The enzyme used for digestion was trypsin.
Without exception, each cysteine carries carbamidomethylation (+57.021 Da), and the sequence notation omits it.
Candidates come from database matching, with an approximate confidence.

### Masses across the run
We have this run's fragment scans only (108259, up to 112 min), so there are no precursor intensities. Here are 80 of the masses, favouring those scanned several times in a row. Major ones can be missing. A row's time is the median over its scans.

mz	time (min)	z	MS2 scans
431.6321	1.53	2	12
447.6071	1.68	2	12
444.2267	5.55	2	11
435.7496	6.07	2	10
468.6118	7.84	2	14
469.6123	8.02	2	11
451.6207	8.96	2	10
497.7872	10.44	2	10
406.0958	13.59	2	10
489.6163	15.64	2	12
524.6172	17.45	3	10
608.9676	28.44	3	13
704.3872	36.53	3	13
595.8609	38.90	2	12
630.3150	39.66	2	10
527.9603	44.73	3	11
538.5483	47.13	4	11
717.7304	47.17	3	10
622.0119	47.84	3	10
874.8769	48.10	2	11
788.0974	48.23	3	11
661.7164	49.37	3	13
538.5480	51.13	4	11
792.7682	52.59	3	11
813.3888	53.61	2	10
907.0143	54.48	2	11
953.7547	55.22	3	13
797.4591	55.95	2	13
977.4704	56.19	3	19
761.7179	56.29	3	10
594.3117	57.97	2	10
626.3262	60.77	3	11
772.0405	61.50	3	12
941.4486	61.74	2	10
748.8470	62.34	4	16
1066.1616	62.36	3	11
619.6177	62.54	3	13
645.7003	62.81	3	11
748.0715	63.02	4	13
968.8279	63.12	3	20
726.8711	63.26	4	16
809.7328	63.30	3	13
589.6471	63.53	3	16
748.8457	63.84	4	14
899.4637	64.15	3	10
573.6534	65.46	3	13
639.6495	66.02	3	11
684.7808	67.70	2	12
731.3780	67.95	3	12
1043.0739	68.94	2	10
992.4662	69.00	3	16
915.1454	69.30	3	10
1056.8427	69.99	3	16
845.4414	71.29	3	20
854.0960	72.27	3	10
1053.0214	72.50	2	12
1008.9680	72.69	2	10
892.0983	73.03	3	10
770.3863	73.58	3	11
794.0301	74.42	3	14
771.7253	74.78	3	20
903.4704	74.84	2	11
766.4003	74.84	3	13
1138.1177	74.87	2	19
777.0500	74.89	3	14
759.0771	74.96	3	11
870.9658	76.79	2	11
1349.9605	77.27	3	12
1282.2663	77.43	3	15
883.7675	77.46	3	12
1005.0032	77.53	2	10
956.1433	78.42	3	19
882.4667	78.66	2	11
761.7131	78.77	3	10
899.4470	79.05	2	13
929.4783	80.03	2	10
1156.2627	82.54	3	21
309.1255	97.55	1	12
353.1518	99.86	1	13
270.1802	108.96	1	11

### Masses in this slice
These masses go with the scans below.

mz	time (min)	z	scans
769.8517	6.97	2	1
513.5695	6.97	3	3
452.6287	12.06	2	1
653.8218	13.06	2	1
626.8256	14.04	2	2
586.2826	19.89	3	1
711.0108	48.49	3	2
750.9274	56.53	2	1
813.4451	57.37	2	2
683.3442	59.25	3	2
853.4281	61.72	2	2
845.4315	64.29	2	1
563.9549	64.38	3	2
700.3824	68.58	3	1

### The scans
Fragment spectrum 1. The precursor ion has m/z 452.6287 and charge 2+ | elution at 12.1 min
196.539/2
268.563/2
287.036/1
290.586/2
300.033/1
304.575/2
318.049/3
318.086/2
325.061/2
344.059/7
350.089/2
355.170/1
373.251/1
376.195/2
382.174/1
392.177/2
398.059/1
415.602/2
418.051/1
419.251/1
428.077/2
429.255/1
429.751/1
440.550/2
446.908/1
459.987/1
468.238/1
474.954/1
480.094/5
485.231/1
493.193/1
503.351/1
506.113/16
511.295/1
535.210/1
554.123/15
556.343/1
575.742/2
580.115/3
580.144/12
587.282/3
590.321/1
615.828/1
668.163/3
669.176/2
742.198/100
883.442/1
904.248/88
Identified fragments: none
Possible peptides: none found

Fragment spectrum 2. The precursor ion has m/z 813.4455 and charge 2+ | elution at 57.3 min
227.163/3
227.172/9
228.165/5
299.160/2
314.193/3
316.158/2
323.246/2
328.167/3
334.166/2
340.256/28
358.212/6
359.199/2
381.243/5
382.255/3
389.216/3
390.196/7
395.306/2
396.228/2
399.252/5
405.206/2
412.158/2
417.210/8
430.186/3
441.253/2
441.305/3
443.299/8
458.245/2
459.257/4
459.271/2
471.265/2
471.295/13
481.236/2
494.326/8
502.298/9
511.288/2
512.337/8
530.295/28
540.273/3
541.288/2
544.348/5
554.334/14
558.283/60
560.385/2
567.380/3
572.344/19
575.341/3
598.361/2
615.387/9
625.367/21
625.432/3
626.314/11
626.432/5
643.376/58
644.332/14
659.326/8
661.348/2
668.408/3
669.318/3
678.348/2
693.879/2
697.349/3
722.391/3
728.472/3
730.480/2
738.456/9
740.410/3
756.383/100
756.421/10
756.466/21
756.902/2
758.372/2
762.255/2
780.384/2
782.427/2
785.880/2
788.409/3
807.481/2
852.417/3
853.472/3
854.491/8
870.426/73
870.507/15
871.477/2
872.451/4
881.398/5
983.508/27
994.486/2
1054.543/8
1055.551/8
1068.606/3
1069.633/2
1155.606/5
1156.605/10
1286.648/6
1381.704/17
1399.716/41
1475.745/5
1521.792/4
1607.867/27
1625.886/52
Identified fragments: {"y8": 756.38, "y9": 870.43, "y6": 558.28, "b6": 643.38, "parent": 1625.89, "y14": 1399.72, "b3": 340.26, "y10": 983.51, "b6-H2O": 625.37, "b7": 756.47, "b5": 572.34, "y14-H2O": 1381.70, "b8": 870.51, "b5-H2O": 554.33, "b4": 471.30, "a6": 615.39, "b2": 227.17, "b7-H2O": 738.46, "y11 13C": 1055.55, "a4": 443.30, "y11": 1054.54, "int LMTA": 417.21, "y7": 659.33, "y4": 390.20, "int ILM": 358.21, "a5": 544.35, "int ILMT": 459.26, "y9-H2O": 852.42, "b10": 1068.61, "a7": 728.47, "y6-H2O": 540.27, "b8-NH3": 853.47, "y15 2+": 756.90}
Possible peptides:
1. LILMTAINPTPAGEGK (near certain, 99%)

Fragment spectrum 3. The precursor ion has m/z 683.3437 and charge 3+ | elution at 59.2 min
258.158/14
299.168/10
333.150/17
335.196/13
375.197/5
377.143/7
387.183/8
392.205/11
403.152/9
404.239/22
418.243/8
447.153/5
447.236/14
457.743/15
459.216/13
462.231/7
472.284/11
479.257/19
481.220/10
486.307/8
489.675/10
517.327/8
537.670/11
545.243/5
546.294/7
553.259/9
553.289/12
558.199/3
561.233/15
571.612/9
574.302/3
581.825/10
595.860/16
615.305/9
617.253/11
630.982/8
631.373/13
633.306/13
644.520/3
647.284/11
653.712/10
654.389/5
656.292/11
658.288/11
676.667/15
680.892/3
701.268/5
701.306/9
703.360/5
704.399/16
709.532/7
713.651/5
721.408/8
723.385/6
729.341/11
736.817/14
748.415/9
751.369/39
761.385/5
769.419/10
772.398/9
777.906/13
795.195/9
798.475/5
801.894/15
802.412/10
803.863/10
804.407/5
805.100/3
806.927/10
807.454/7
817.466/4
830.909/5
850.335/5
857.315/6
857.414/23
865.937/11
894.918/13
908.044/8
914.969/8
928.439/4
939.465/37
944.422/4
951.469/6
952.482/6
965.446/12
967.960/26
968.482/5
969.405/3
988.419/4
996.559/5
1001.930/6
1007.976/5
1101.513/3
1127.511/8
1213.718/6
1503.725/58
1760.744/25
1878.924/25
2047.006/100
Identified fragments: {"y12": 1503.73, "y15 2+": 939.47, "y16 2+": 967.96, "y14-NH3 2+": 857.41, "y13 2+": 801.89, "y14 2+": 865.94, "b6-NH3": 615.31, "y4": 517.33, "b16 2+": 951.47, "y5": 654.39, "b7": 761.39}
Possible peptides:
1. IGFQVSELFDEEHLKEK (near certain, 99%)

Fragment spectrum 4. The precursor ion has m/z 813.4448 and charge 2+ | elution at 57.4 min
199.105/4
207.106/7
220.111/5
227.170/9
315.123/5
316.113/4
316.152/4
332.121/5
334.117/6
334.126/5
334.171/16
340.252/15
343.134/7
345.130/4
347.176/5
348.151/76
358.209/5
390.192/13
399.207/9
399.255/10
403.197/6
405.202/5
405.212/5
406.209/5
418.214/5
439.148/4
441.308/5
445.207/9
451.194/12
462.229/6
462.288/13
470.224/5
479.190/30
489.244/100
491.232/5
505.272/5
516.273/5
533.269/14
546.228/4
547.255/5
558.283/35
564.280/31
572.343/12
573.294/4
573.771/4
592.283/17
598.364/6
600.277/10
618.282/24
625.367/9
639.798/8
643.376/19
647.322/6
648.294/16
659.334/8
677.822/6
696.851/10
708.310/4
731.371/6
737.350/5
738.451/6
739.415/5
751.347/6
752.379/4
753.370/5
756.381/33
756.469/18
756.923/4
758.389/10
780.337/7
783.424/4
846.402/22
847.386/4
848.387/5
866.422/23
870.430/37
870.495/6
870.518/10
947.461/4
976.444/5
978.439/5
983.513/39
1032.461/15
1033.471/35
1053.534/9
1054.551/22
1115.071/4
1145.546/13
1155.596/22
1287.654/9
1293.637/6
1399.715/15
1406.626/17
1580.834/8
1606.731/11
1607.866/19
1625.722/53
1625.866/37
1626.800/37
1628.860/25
Same precursor as scan 2 and at about the same time. The peaks in common include scan 2's y4, y6, y7, y8, y9, y10, y11 and y14.
Identified fragments: {"y10": 983.51, "y9": 870.43, "y6": 558.28, "y8": 756.38, "y12": 1155.60, "y11": 1054.55, "b6": 643.38, "b7": 756.47, "y14": 1399.72, "y4": 390.19, "b5": 572.34, "b8": 870.52, "b6-H2O": 625.37, "y7": 659.33, "b7-H2O": 738.45, "y3-NH3": 316.15, "y15 2+": 756.92}
Possible peptides:
1. LILMTAINPTPAGEGK (near certain, 99%)
Another precursor seems to contribute: FAEMLGEDLEPNMK (2+, m/z 812.37): y4 489.24, y6 731.37, y7 846.40, y9 1032.46, y10 1145.55

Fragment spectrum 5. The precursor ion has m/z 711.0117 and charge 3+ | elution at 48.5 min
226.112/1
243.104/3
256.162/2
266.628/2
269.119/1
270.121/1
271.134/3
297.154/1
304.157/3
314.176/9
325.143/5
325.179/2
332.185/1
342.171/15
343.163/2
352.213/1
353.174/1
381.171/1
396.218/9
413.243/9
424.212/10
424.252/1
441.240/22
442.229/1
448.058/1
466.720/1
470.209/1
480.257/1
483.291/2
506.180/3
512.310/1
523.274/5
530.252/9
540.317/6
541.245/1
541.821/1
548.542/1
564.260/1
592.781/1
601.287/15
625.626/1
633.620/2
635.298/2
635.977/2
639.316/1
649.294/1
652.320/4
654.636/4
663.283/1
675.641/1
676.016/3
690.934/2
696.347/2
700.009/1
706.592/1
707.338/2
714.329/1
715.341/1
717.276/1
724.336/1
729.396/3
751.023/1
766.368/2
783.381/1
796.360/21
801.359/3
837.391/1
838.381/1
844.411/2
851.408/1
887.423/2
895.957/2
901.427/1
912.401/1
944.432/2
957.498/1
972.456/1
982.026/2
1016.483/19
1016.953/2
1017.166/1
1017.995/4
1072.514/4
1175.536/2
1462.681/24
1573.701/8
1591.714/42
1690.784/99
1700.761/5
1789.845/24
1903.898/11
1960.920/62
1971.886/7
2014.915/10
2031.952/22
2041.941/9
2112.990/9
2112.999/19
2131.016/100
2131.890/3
Identified fragments: {"parent": 2131.02, "y14": 1690.78, "y17": 1960.92, "y13": 1591.71, "y15": 1789.85, "y12": 1462.68, "b5": 441.24, "y18": 2031.95, "y13 2+": 796.36, "y18 2+": 1016.48, "b4": 342.17, "y5": 601.29, "y16": 1903.90, "y18-NH3": 2014.92, "b5-NH3": 424.21, "y4": 530.25, "y13-H2O": 1573.70, "b6": 540.32, "b6-NH3": 523.27, "b4-NH3": 325.14, "y9": 1072.51, "b7-NH3": 652.32, "y2": 304.16, "y6": 729.40, "y7": 844.41, "b8-NH3": 766.37, "y16 3+": 635.30, "b8": 783.38, "y17-NH3 2+": 972.46, "int NVVE": 442.23, "y14-NH3 2+": 837.39, "y10-NH3 2+": 592.78, "y8": 957.50}
Possible peptides:
1. VAGNVVENFEDIDKAPEER (near certain, 99%)

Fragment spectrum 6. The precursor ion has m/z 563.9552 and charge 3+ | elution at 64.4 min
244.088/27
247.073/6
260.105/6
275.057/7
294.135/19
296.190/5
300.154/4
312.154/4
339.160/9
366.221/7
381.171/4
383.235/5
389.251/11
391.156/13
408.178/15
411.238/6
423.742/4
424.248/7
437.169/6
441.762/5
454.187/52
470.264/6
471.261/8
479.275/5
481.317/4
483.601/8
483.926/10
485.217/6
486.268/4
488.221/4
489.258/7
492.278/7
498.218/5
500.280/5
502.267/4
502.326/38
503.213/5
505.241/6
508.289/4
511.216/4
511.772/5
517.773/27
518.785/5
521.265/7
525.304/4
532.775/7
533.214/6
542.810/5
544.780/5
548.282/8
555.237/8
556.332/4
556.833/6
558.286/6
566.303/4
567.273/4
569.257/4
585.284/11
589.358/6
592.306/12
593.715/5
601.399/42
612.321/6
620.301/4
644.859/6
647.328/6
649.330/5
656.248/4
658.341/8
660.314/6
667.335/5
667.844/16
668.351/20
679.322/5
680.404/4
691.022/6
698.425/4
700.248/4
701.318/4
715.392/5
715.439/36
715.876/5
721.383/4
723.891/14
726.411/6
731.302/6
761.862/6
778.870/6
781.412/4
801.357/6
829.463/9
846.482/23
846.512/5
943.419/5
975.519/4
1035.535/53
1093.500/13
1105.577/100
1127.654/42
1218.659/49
Identified fragments: {"y10": 1105.58, "b4-H2O": 454.19, "y11": 1218.66, "y5": 601.40, "y4": 502.33, "y6": 715.44, "y9 2+": 517.77, "b2": 244.09, "y7": 846.48, "y13 2+": 723.89, "y3": 389.25, "b5": 585.28, "b3-H2O": 339.16, "y12-H2O 2+": 658.34, "y8 2+": 489.26, "int AGM": 260.11, "parent-NH3 3+": 558.29, "y10-NH3 2+": 544.78, "int DIA": 300.15, "y7 2+": 423.74, "b5-H2O": 567.27}
Possible peptides:
1. ENLDIAGMMNVLNKK (near certain, 99%)

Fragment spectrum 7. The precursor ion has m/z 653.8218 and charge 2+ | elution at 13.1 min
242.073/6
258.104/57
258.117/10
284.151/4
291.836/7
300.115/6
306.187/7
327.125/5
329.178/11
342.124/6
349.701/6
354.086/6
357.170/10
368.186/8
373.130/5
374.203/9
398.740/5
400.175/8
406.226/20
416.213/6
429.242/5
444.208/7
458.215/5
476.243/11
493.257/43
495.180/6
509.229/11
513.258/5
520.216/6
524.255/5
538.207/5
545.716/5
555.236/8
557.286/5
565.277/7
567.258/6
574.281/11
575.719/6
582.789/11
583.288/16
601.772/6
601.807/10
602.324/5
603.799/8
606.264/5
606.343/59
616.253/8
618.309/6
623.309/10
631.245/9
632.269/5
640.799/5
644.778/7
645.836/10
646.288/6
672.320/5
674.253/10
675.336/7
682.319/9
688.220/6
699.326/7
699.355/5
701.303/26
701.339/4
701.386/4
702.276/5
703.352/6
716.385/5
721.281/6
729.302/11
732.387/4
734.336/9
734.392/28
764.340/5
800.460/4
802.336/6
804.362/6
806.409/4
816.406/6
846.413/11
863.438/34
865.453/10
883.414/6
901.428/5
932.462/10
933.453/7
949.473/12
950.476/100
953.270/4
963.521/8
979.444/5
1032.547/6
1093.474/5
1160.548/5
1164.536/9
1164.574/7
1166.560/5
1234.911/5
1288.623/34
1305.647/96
Identified fragments: {"y9": 950.48, "y6": 606.34, "b3": 258.10, "y5": 493.26, "y8": 863.44, "y7": 734.39, "b7": 701.30, "y4": 406.23, "int QIS": 329.18, "y5-NH3": 476.24, "y11-NH3 2+": 574.28, "y11 2+": 582.79, "y8-NH3": 846.41, "y9-H2O": 932.46, "b6-H2O": 555.24, "y9-NH3": 933.45, "b5": 444.21, "y11": 1164.57, "y12 2+": 618.31, "a5": 416.21, "b9-H2O": 883.41, "b9": 901.43, "b12": 1160.55, "y7-H2O": 716.39}
Possible peptides:
1. AADVSEQISTASK (near certain, 99%)

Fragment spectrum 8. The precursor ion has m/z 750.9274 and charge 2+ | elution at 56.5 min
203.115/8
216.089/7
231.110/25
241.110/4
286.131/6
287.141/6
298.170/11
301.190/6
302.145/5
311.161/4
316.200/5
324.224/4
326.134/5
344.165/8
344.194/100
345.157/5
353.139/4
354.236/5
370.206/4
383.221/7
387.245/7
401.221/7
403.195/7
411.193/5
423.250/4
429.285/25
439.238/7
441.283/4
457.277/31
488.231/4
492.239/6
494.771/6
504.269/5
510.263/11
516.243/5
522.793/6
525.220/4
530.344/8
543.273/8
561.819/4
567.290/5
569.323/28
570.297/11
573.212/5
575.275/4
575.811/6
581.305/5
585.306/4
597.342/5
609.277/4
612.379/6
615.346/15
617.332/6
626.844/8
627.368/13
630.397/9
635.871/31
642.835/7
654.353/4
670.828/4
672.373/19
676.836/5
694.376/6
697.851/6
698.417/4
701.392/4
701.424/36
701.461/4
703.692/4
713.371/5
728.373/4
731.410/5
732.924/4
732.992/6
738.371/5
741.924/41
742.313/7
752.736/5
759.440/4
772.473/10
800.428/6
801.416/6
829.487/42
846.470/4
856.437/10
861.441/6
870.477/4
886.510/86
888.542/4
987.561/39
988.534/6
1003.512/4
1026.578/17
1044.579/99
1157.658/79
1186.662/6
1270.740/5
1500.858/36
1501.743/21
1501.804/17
Identified fragments: {"b3": 344.19, "y12": 1044.58, "y10": 886.51, "y13": 1157.66, "y9": 829.49, "parent-H2O 2+": 741.92, "y11": 987.56, "y7": 701.42, "parent": 1500.86, "y14 2+": 635.87, "b4": 457.28, "a4": 429.29, "b7": 672.37, "y12-H2O": 1026.58, "b6": 615.35, "y14-NH3 2+": 627.37, "y8": 772.47, "y6": 630.40, "y12 2+": 522.79, "y6-H2O": 612.38, "b9": 800.43, "b6-H2O": 597.34, "y14": 1270.74, "a3": 316.20, "b7-H2O": 654.35, "y4-NH3": 441.28}
Possible peptides:
1. MVLIGTGGAATAIAVR (near certain, 99%)

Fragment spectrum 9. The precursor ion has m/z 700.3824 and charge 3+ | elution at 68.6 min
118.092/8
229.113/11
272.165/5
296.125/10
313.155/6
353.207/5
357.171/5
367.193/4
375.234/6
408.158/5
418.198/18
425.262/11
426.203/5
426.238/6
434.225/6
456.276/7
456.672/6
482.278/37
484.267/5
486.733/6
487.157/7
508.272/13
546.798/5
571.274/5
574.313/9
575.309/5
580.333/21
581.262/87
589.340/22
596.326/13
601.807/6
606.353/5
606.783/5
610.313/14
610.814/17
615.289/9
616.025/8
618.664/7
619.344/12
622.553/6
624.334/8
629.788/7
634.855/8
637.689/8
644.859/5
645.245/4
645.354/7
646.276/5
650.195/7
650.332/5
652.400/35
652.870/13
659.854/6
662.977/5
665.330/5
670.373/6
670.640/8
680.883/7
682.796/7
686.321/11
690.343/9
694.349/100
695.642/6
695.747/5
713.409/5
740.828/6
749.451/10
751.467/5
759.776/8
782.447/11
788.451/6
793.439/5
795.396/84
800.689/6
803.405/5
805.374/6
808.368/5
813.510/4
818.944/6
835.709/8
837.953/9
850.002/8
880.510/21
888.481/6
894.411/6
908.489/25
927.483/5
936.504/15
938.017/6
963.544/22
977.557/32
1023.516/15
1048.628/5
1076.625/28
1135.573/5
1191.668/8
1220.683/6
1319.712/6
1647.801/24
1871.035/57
Identified fragments: {"y5": 694.35, "y4": 581.26, "y6": 795.40, "y16": 1871.04, "int PVKLDV": 652.40, "b9": 977.56, "b10": 1076.63, "y7": 908.49, "b8": 880.51, "y3": 418.20, "y10 2+ 13C": 610.81, "y8": 1023.52, "y10 2+": 610.31, "b12 2+": 652.87, "b11 2+": 596.33, "y14 2+": 837.95, "b11": 1191.67, "y10-NH3 2+": 601.81, "y11 2+": 659.85}
Possible peptides:
1. VEPVKLDVPVDLTLYNER (near certain, 99%)

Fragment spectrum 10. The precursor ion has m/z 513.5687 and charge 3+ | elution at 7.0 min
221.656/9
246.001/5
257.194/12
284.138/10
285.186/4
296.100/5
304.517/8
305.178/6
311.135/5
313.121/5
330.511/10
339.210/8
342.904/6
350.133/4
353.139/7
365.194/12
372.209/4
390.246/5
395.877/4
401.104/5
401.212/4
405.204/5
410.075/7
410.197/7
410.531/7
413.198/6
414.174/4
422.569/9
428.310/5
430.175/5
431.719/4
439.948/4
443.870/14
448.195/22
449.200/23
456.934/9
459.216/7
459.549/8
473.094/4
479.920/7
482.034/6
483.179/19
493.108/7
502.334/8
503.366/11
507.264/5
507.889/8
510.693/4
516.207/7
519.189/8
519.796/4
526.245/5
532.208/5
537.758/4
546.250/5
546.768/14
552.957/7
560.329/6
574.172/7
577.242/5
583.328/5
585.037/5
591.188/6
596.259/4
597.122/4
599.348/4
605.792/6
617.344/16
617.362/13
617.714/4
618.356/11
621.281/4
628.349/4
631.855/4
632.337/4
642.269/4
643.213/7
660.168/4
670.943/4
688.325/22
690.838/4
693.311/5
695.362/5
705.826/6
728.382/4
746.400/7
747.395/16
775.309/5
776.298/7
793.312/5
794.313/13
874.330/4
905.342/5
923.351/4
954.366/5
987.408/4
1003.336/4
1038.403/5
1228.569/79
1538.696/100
Identified fragments: {"parent": 1538.70, "y10": 1228.57, "b3": 448.20, "y11 2+": 688.33, "int HETD": 483.18, "y5": 617.36, "y6-NH3 2+": 365.19, "y2-H2O": 257.19, "parent-NH3 3+": 507.89, "y4": 502.33, "b8 2+": 519.19, "y11 3+ 13C": 459.55, "y6": 746.40, "y10 3+ 13C": 410.53, "y11 3+": 459.22, "y10 3+": 410.20, "y10-H2O 2+": 605.79, "b2": 311.14, "b6-H2O": 775.31, "b6": 793.31, "b4": 577.24, "y6-H2O": 728.38, "int FHE": 414.17, "y5-H2O": 599.35, "y9-NH3 2+": 537.76}
Possible peptides:
1. YFHETDEDINKK (near certain, 99%)

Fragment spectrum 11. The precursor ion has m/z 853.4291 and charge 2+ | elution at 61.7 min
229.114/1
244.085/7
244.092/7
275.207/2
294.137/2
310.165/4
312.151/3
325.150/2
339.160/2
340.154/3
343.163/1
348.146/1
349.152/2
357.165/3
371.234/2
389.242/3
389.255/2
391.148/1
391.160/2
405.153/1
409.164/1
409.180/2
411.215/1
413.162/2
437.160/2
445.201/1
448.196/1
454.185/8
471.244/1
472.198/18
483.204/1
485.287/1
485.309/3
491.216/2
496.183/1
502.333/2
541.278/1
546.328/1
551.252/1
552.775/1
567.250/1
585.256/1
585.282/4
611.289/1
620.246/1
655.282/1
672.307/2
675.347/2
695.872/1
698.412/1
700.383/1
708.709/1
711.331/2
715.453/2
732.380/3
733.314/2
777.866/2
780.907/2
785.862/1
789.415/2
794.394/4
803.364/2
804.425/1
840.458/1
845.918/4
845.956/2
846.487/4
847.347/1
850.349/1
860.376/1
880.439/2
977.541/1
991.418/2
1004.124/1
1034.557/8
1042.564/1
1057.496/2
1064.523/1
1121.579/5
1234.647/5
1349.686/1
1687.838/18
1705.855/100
Compared with scan 6, this peptide measures about 16.00 Da heavier. The peaks in common include scan 6's b2, b5, y3, y4, y6 and y7. Moved by the same mass: scan 6's y10 to 1121.58, y11 to 1234.65.
Identified fragments: {"parent": 1705.86, "b4": 472.20, "b4-H2O": 454.19, "b2": 244.09, "y11": 1234.65, "y10": 1121.58, "b5": 585.28, "y7": 846.49, "y4-NH3": 485.31, "b3-NH3": 340.15, "y6": 715.45, "y12 2+": 675.35, "b3-H2O": 339.16, "y2": 275.21, "y3": 389.26, "b9": 991.42, "y4": 502.33, "int NLD": 343.16, "b8": 860.38, "y10-NH3 2+": 552.78, "y6-NH3": 698.41, "y12": 1349.69}
Possible peptides:
1. ENLDIAGM(+15.99)MNVLNKK (near certain, 98%)

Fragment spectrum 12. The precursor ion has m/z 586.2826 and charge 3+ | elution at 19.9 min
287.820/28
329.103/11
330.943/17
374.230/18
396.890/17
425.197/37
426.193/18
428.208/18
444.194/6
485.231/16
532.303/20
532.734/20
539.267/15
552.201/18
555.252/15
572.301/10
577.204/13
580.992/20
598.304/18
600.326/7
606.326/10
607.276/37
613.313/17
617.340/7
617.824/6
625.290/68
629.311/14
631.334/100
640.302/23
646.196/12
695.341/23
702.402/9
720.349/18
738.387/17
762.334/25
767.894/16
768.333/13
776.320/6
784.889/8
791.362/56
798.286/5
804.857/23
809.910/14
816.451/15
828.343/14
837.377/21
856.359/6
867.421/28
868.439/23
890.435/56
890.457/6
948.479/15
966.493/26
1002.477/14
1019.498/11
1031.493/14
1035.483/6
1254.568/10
Identified fragments: {"y6": 631.33, "b6": 625.29, "y8": 890.44, "y7": 791.36, "b6-H2O": 607.28, "b8": 867.42, "b9": 966.49, "b7": 738.39, "b9-H2O": 948.48, "y9": 1019.50, "b12": 1254.57}
Possible peptides:
1. VHTEASIEVCGAEVQK (very likely, 90%)

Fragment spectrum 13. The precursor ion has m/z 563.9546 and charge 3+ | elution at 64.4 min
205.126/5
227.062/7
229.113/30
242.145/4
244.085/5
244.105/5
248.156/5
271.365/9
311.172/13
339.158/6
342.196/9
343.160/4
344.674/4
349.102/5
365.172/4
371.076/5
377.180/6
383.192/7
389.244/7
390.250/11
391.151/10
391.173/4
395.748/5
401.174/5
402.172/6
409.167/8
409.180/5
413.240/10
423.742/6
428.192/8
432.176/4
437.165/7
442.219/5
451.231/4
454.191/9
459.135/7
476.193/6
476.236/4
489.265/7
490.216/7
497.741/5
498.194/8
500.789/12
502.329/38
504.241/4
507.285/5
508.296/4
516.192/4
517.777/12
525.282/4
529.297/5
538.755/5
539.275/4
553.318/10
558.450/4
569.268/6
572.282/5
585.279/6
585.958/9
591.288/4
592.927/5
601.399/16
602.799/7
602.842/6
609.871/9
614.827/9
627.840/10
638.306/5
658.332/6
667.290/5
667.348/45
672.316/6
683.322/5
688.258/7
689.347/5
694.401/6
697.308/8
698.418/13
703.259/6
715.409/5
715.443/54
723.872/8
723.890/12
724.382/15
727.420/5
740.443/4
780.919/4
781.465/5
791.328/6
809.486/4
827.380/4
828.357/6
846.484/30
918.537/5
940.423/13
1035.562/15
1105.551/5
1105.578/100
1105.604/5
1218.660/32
Same precursor as scan 6 and at about the same time. Shared peaks include scan 6's y6, y7, y7 2+, y8 2+, y9 2+, y10, y11 and y13 2+.
Identified fragments: {"y10": 1105.58, "y6": 715.44, "y12 2+": 667.35, "y4": 502.33, "y11": 1218.66, "y7": 846.48, "y5": 601.40, "y6-NH3": 698.42, "y9 2+": 517.78, "y13 2+": 723.89, "int LDIA": 413.24, "b4-H2O": 454.19, "y3": 389.24, "y8 2+": 489.27, "b2-NH3": 227.06, "y7 2+": 423.74, "b3-H2O": 339.16, "y12-H2O 2+": 658.33, "b5": 585.28, "b6-H2O": 638.31, "y14 2+": 780.92, "int NLD": 343.16}
Possible peptides:
1. ENLDIAGMMNVLNKK (near certain, 99%)

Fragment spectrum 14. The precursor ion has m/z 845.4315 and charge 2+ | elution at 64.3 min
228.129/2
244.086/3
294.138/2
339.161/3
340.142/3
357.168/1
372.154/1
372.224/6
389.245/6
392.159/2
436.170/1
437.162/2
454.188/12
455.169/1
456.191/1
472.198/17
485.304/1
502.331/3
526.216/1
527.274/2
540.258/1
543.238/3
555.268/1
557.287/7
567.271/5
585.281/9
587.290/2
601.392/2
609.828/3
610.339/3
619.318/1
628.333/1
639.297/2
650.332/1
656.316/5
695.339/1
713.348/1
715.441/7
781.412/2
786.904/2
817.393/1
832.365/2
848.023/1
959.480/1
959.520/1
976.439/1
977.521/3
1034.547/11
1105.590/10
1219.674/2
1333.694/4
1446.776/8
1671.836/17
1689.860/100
The same neutral mass as scan 6, at another charge and at about the same time. Shared peaks include scan 6's b2, b5, y3, y4, y5, y6 and y10.
Identified fragments: {"parent": 1689.86, "b4": 472.20, "b4-H2O": 454.19, "y9": 1034.55, "y10": 1105.59, "b5": 585.28, "y13": 1446.78, "a5": 557.29, "y6": 715.44, "y3": 389.25, "y3-NH3": 372.22, "b5-H2O": 567.27, "b6": 656.32, "y12": 1333.69, "y4": 502.33, "b3-H2O": 339.16, "y8": 977.52, "b3-NH3": 340.14, "y11 2+": 609.83, "b2": 244.09, "b6-NH3": 639.30, "y5": 601.39, "b4-NH3": 455.17, "b7-H2O": 695.34, "b7": 713.35, "b3": 357.17, "y4-NH3": 485.30}
Possible peptides:
1. ENLDIAGMMNVLNKK (near certain, 99%)

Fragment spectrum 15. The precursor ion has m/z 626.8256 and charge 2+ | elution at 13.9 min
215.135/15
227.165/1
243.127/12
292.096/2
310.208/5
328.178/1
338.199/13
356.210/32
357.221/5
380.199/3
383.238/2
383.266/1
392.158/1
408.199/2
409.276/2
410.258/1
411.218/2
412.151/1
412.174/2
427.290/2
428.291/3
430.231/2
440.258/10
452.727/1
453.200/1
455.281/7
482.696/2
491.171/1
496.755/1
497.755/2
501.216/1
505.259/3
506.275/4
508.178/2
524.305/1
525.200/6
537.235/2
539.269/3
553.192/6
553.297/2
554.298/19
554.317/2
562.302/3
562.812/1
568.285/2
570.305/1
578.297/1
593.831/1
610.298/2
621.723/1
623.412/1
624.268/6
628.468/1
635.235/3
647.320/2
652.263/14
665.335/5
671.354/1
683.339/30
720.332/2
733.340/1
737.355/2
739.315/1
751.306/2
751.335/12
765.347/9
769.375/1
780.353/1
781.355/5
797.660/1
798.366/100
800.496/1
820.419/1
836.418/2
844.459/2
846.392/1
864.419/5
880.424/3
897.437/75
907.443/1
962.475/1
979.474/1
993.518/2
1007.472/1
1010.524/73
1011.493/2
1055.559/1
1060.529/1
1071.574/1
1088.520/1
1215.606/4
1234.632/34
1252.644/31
Identified fragments: {"y7": 798.37, "y8": 897.44, "y9": 1010.52, "b3": 356.21, "parent": 1252.64, "y6": 683.34, "y5": 554.30, "a2": 215.14, "b3-H2O": 338.20, "b2": 243.13, "y4": 440.26, "b4": 455.28, "y6-H2O": 665.34, "y10 2+": 562.30, "y3": 383.24, "a4": 427.29, "y10-H2O 2+": 553.30, "y9-H2O 2+": 496.76, "a9": 979.47, "b5": 570.31, "b9": 1007.47, "b10-H2O": 1088.52, "y7-H2O": 780.35}
Possible peptides:
1. EILVDENGHVK (near certain, 99%)

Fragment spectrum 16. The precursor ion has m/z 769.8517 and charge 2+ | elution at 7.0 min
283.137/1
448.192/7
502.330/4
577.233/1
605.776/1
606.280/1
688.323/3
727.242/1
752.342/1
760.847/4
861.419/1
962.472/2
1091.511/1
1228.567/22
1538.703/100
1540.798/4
The same neutral mass as scan 10, at another charge and at about the same time. Shared peaks include scan 10's b3, b4, y4, y10 and y11 2+.
Identified fragments: {"parent": 1538.70, "y10": 1228.57, "b3": 448.19, "y4": 502.33, "parent-H2O 2+": 760.85, "y11 2+": 688.32, "y8": 962.47, "y9": 1091.51, "b4": 577.23, "y7": 861.42, "y10-NH3 2+": 606.28, "a2": 283.14, "y10-H2O 2+": 605.78}
Possible peptides:
1. YFHETDEDINKK (near certain, 99%)

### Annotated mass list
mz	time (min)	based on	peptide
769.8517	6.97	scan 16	YFHETDEDINKK
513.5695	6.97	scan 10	YFHETDEDINKK
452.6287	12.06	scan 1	unlabelled
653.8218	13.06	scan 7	AADVSEQISTASK
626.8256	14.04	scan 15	EILVDENGHVK
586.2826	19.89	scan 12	VHTEASIEVCGAEVQK
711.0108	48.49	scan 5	VAGNVVENFEDIDKAPEER
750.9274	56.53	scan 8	MVLIGTGGAATAIAVR
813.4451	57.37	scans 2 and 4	LILMTAINPTPAGEGK
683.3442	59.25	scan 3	IGFQVSELFDEEHLKEK
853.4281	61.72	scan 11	ENLDIAGM(+15.99)MNVLNKK
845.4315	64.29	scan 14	ENLDIAGMMNVLNKK
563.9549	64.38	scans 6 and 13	ENLDIAGMMNVLNKK
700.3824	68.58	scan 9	VEPVKLDVPVDLTLYNER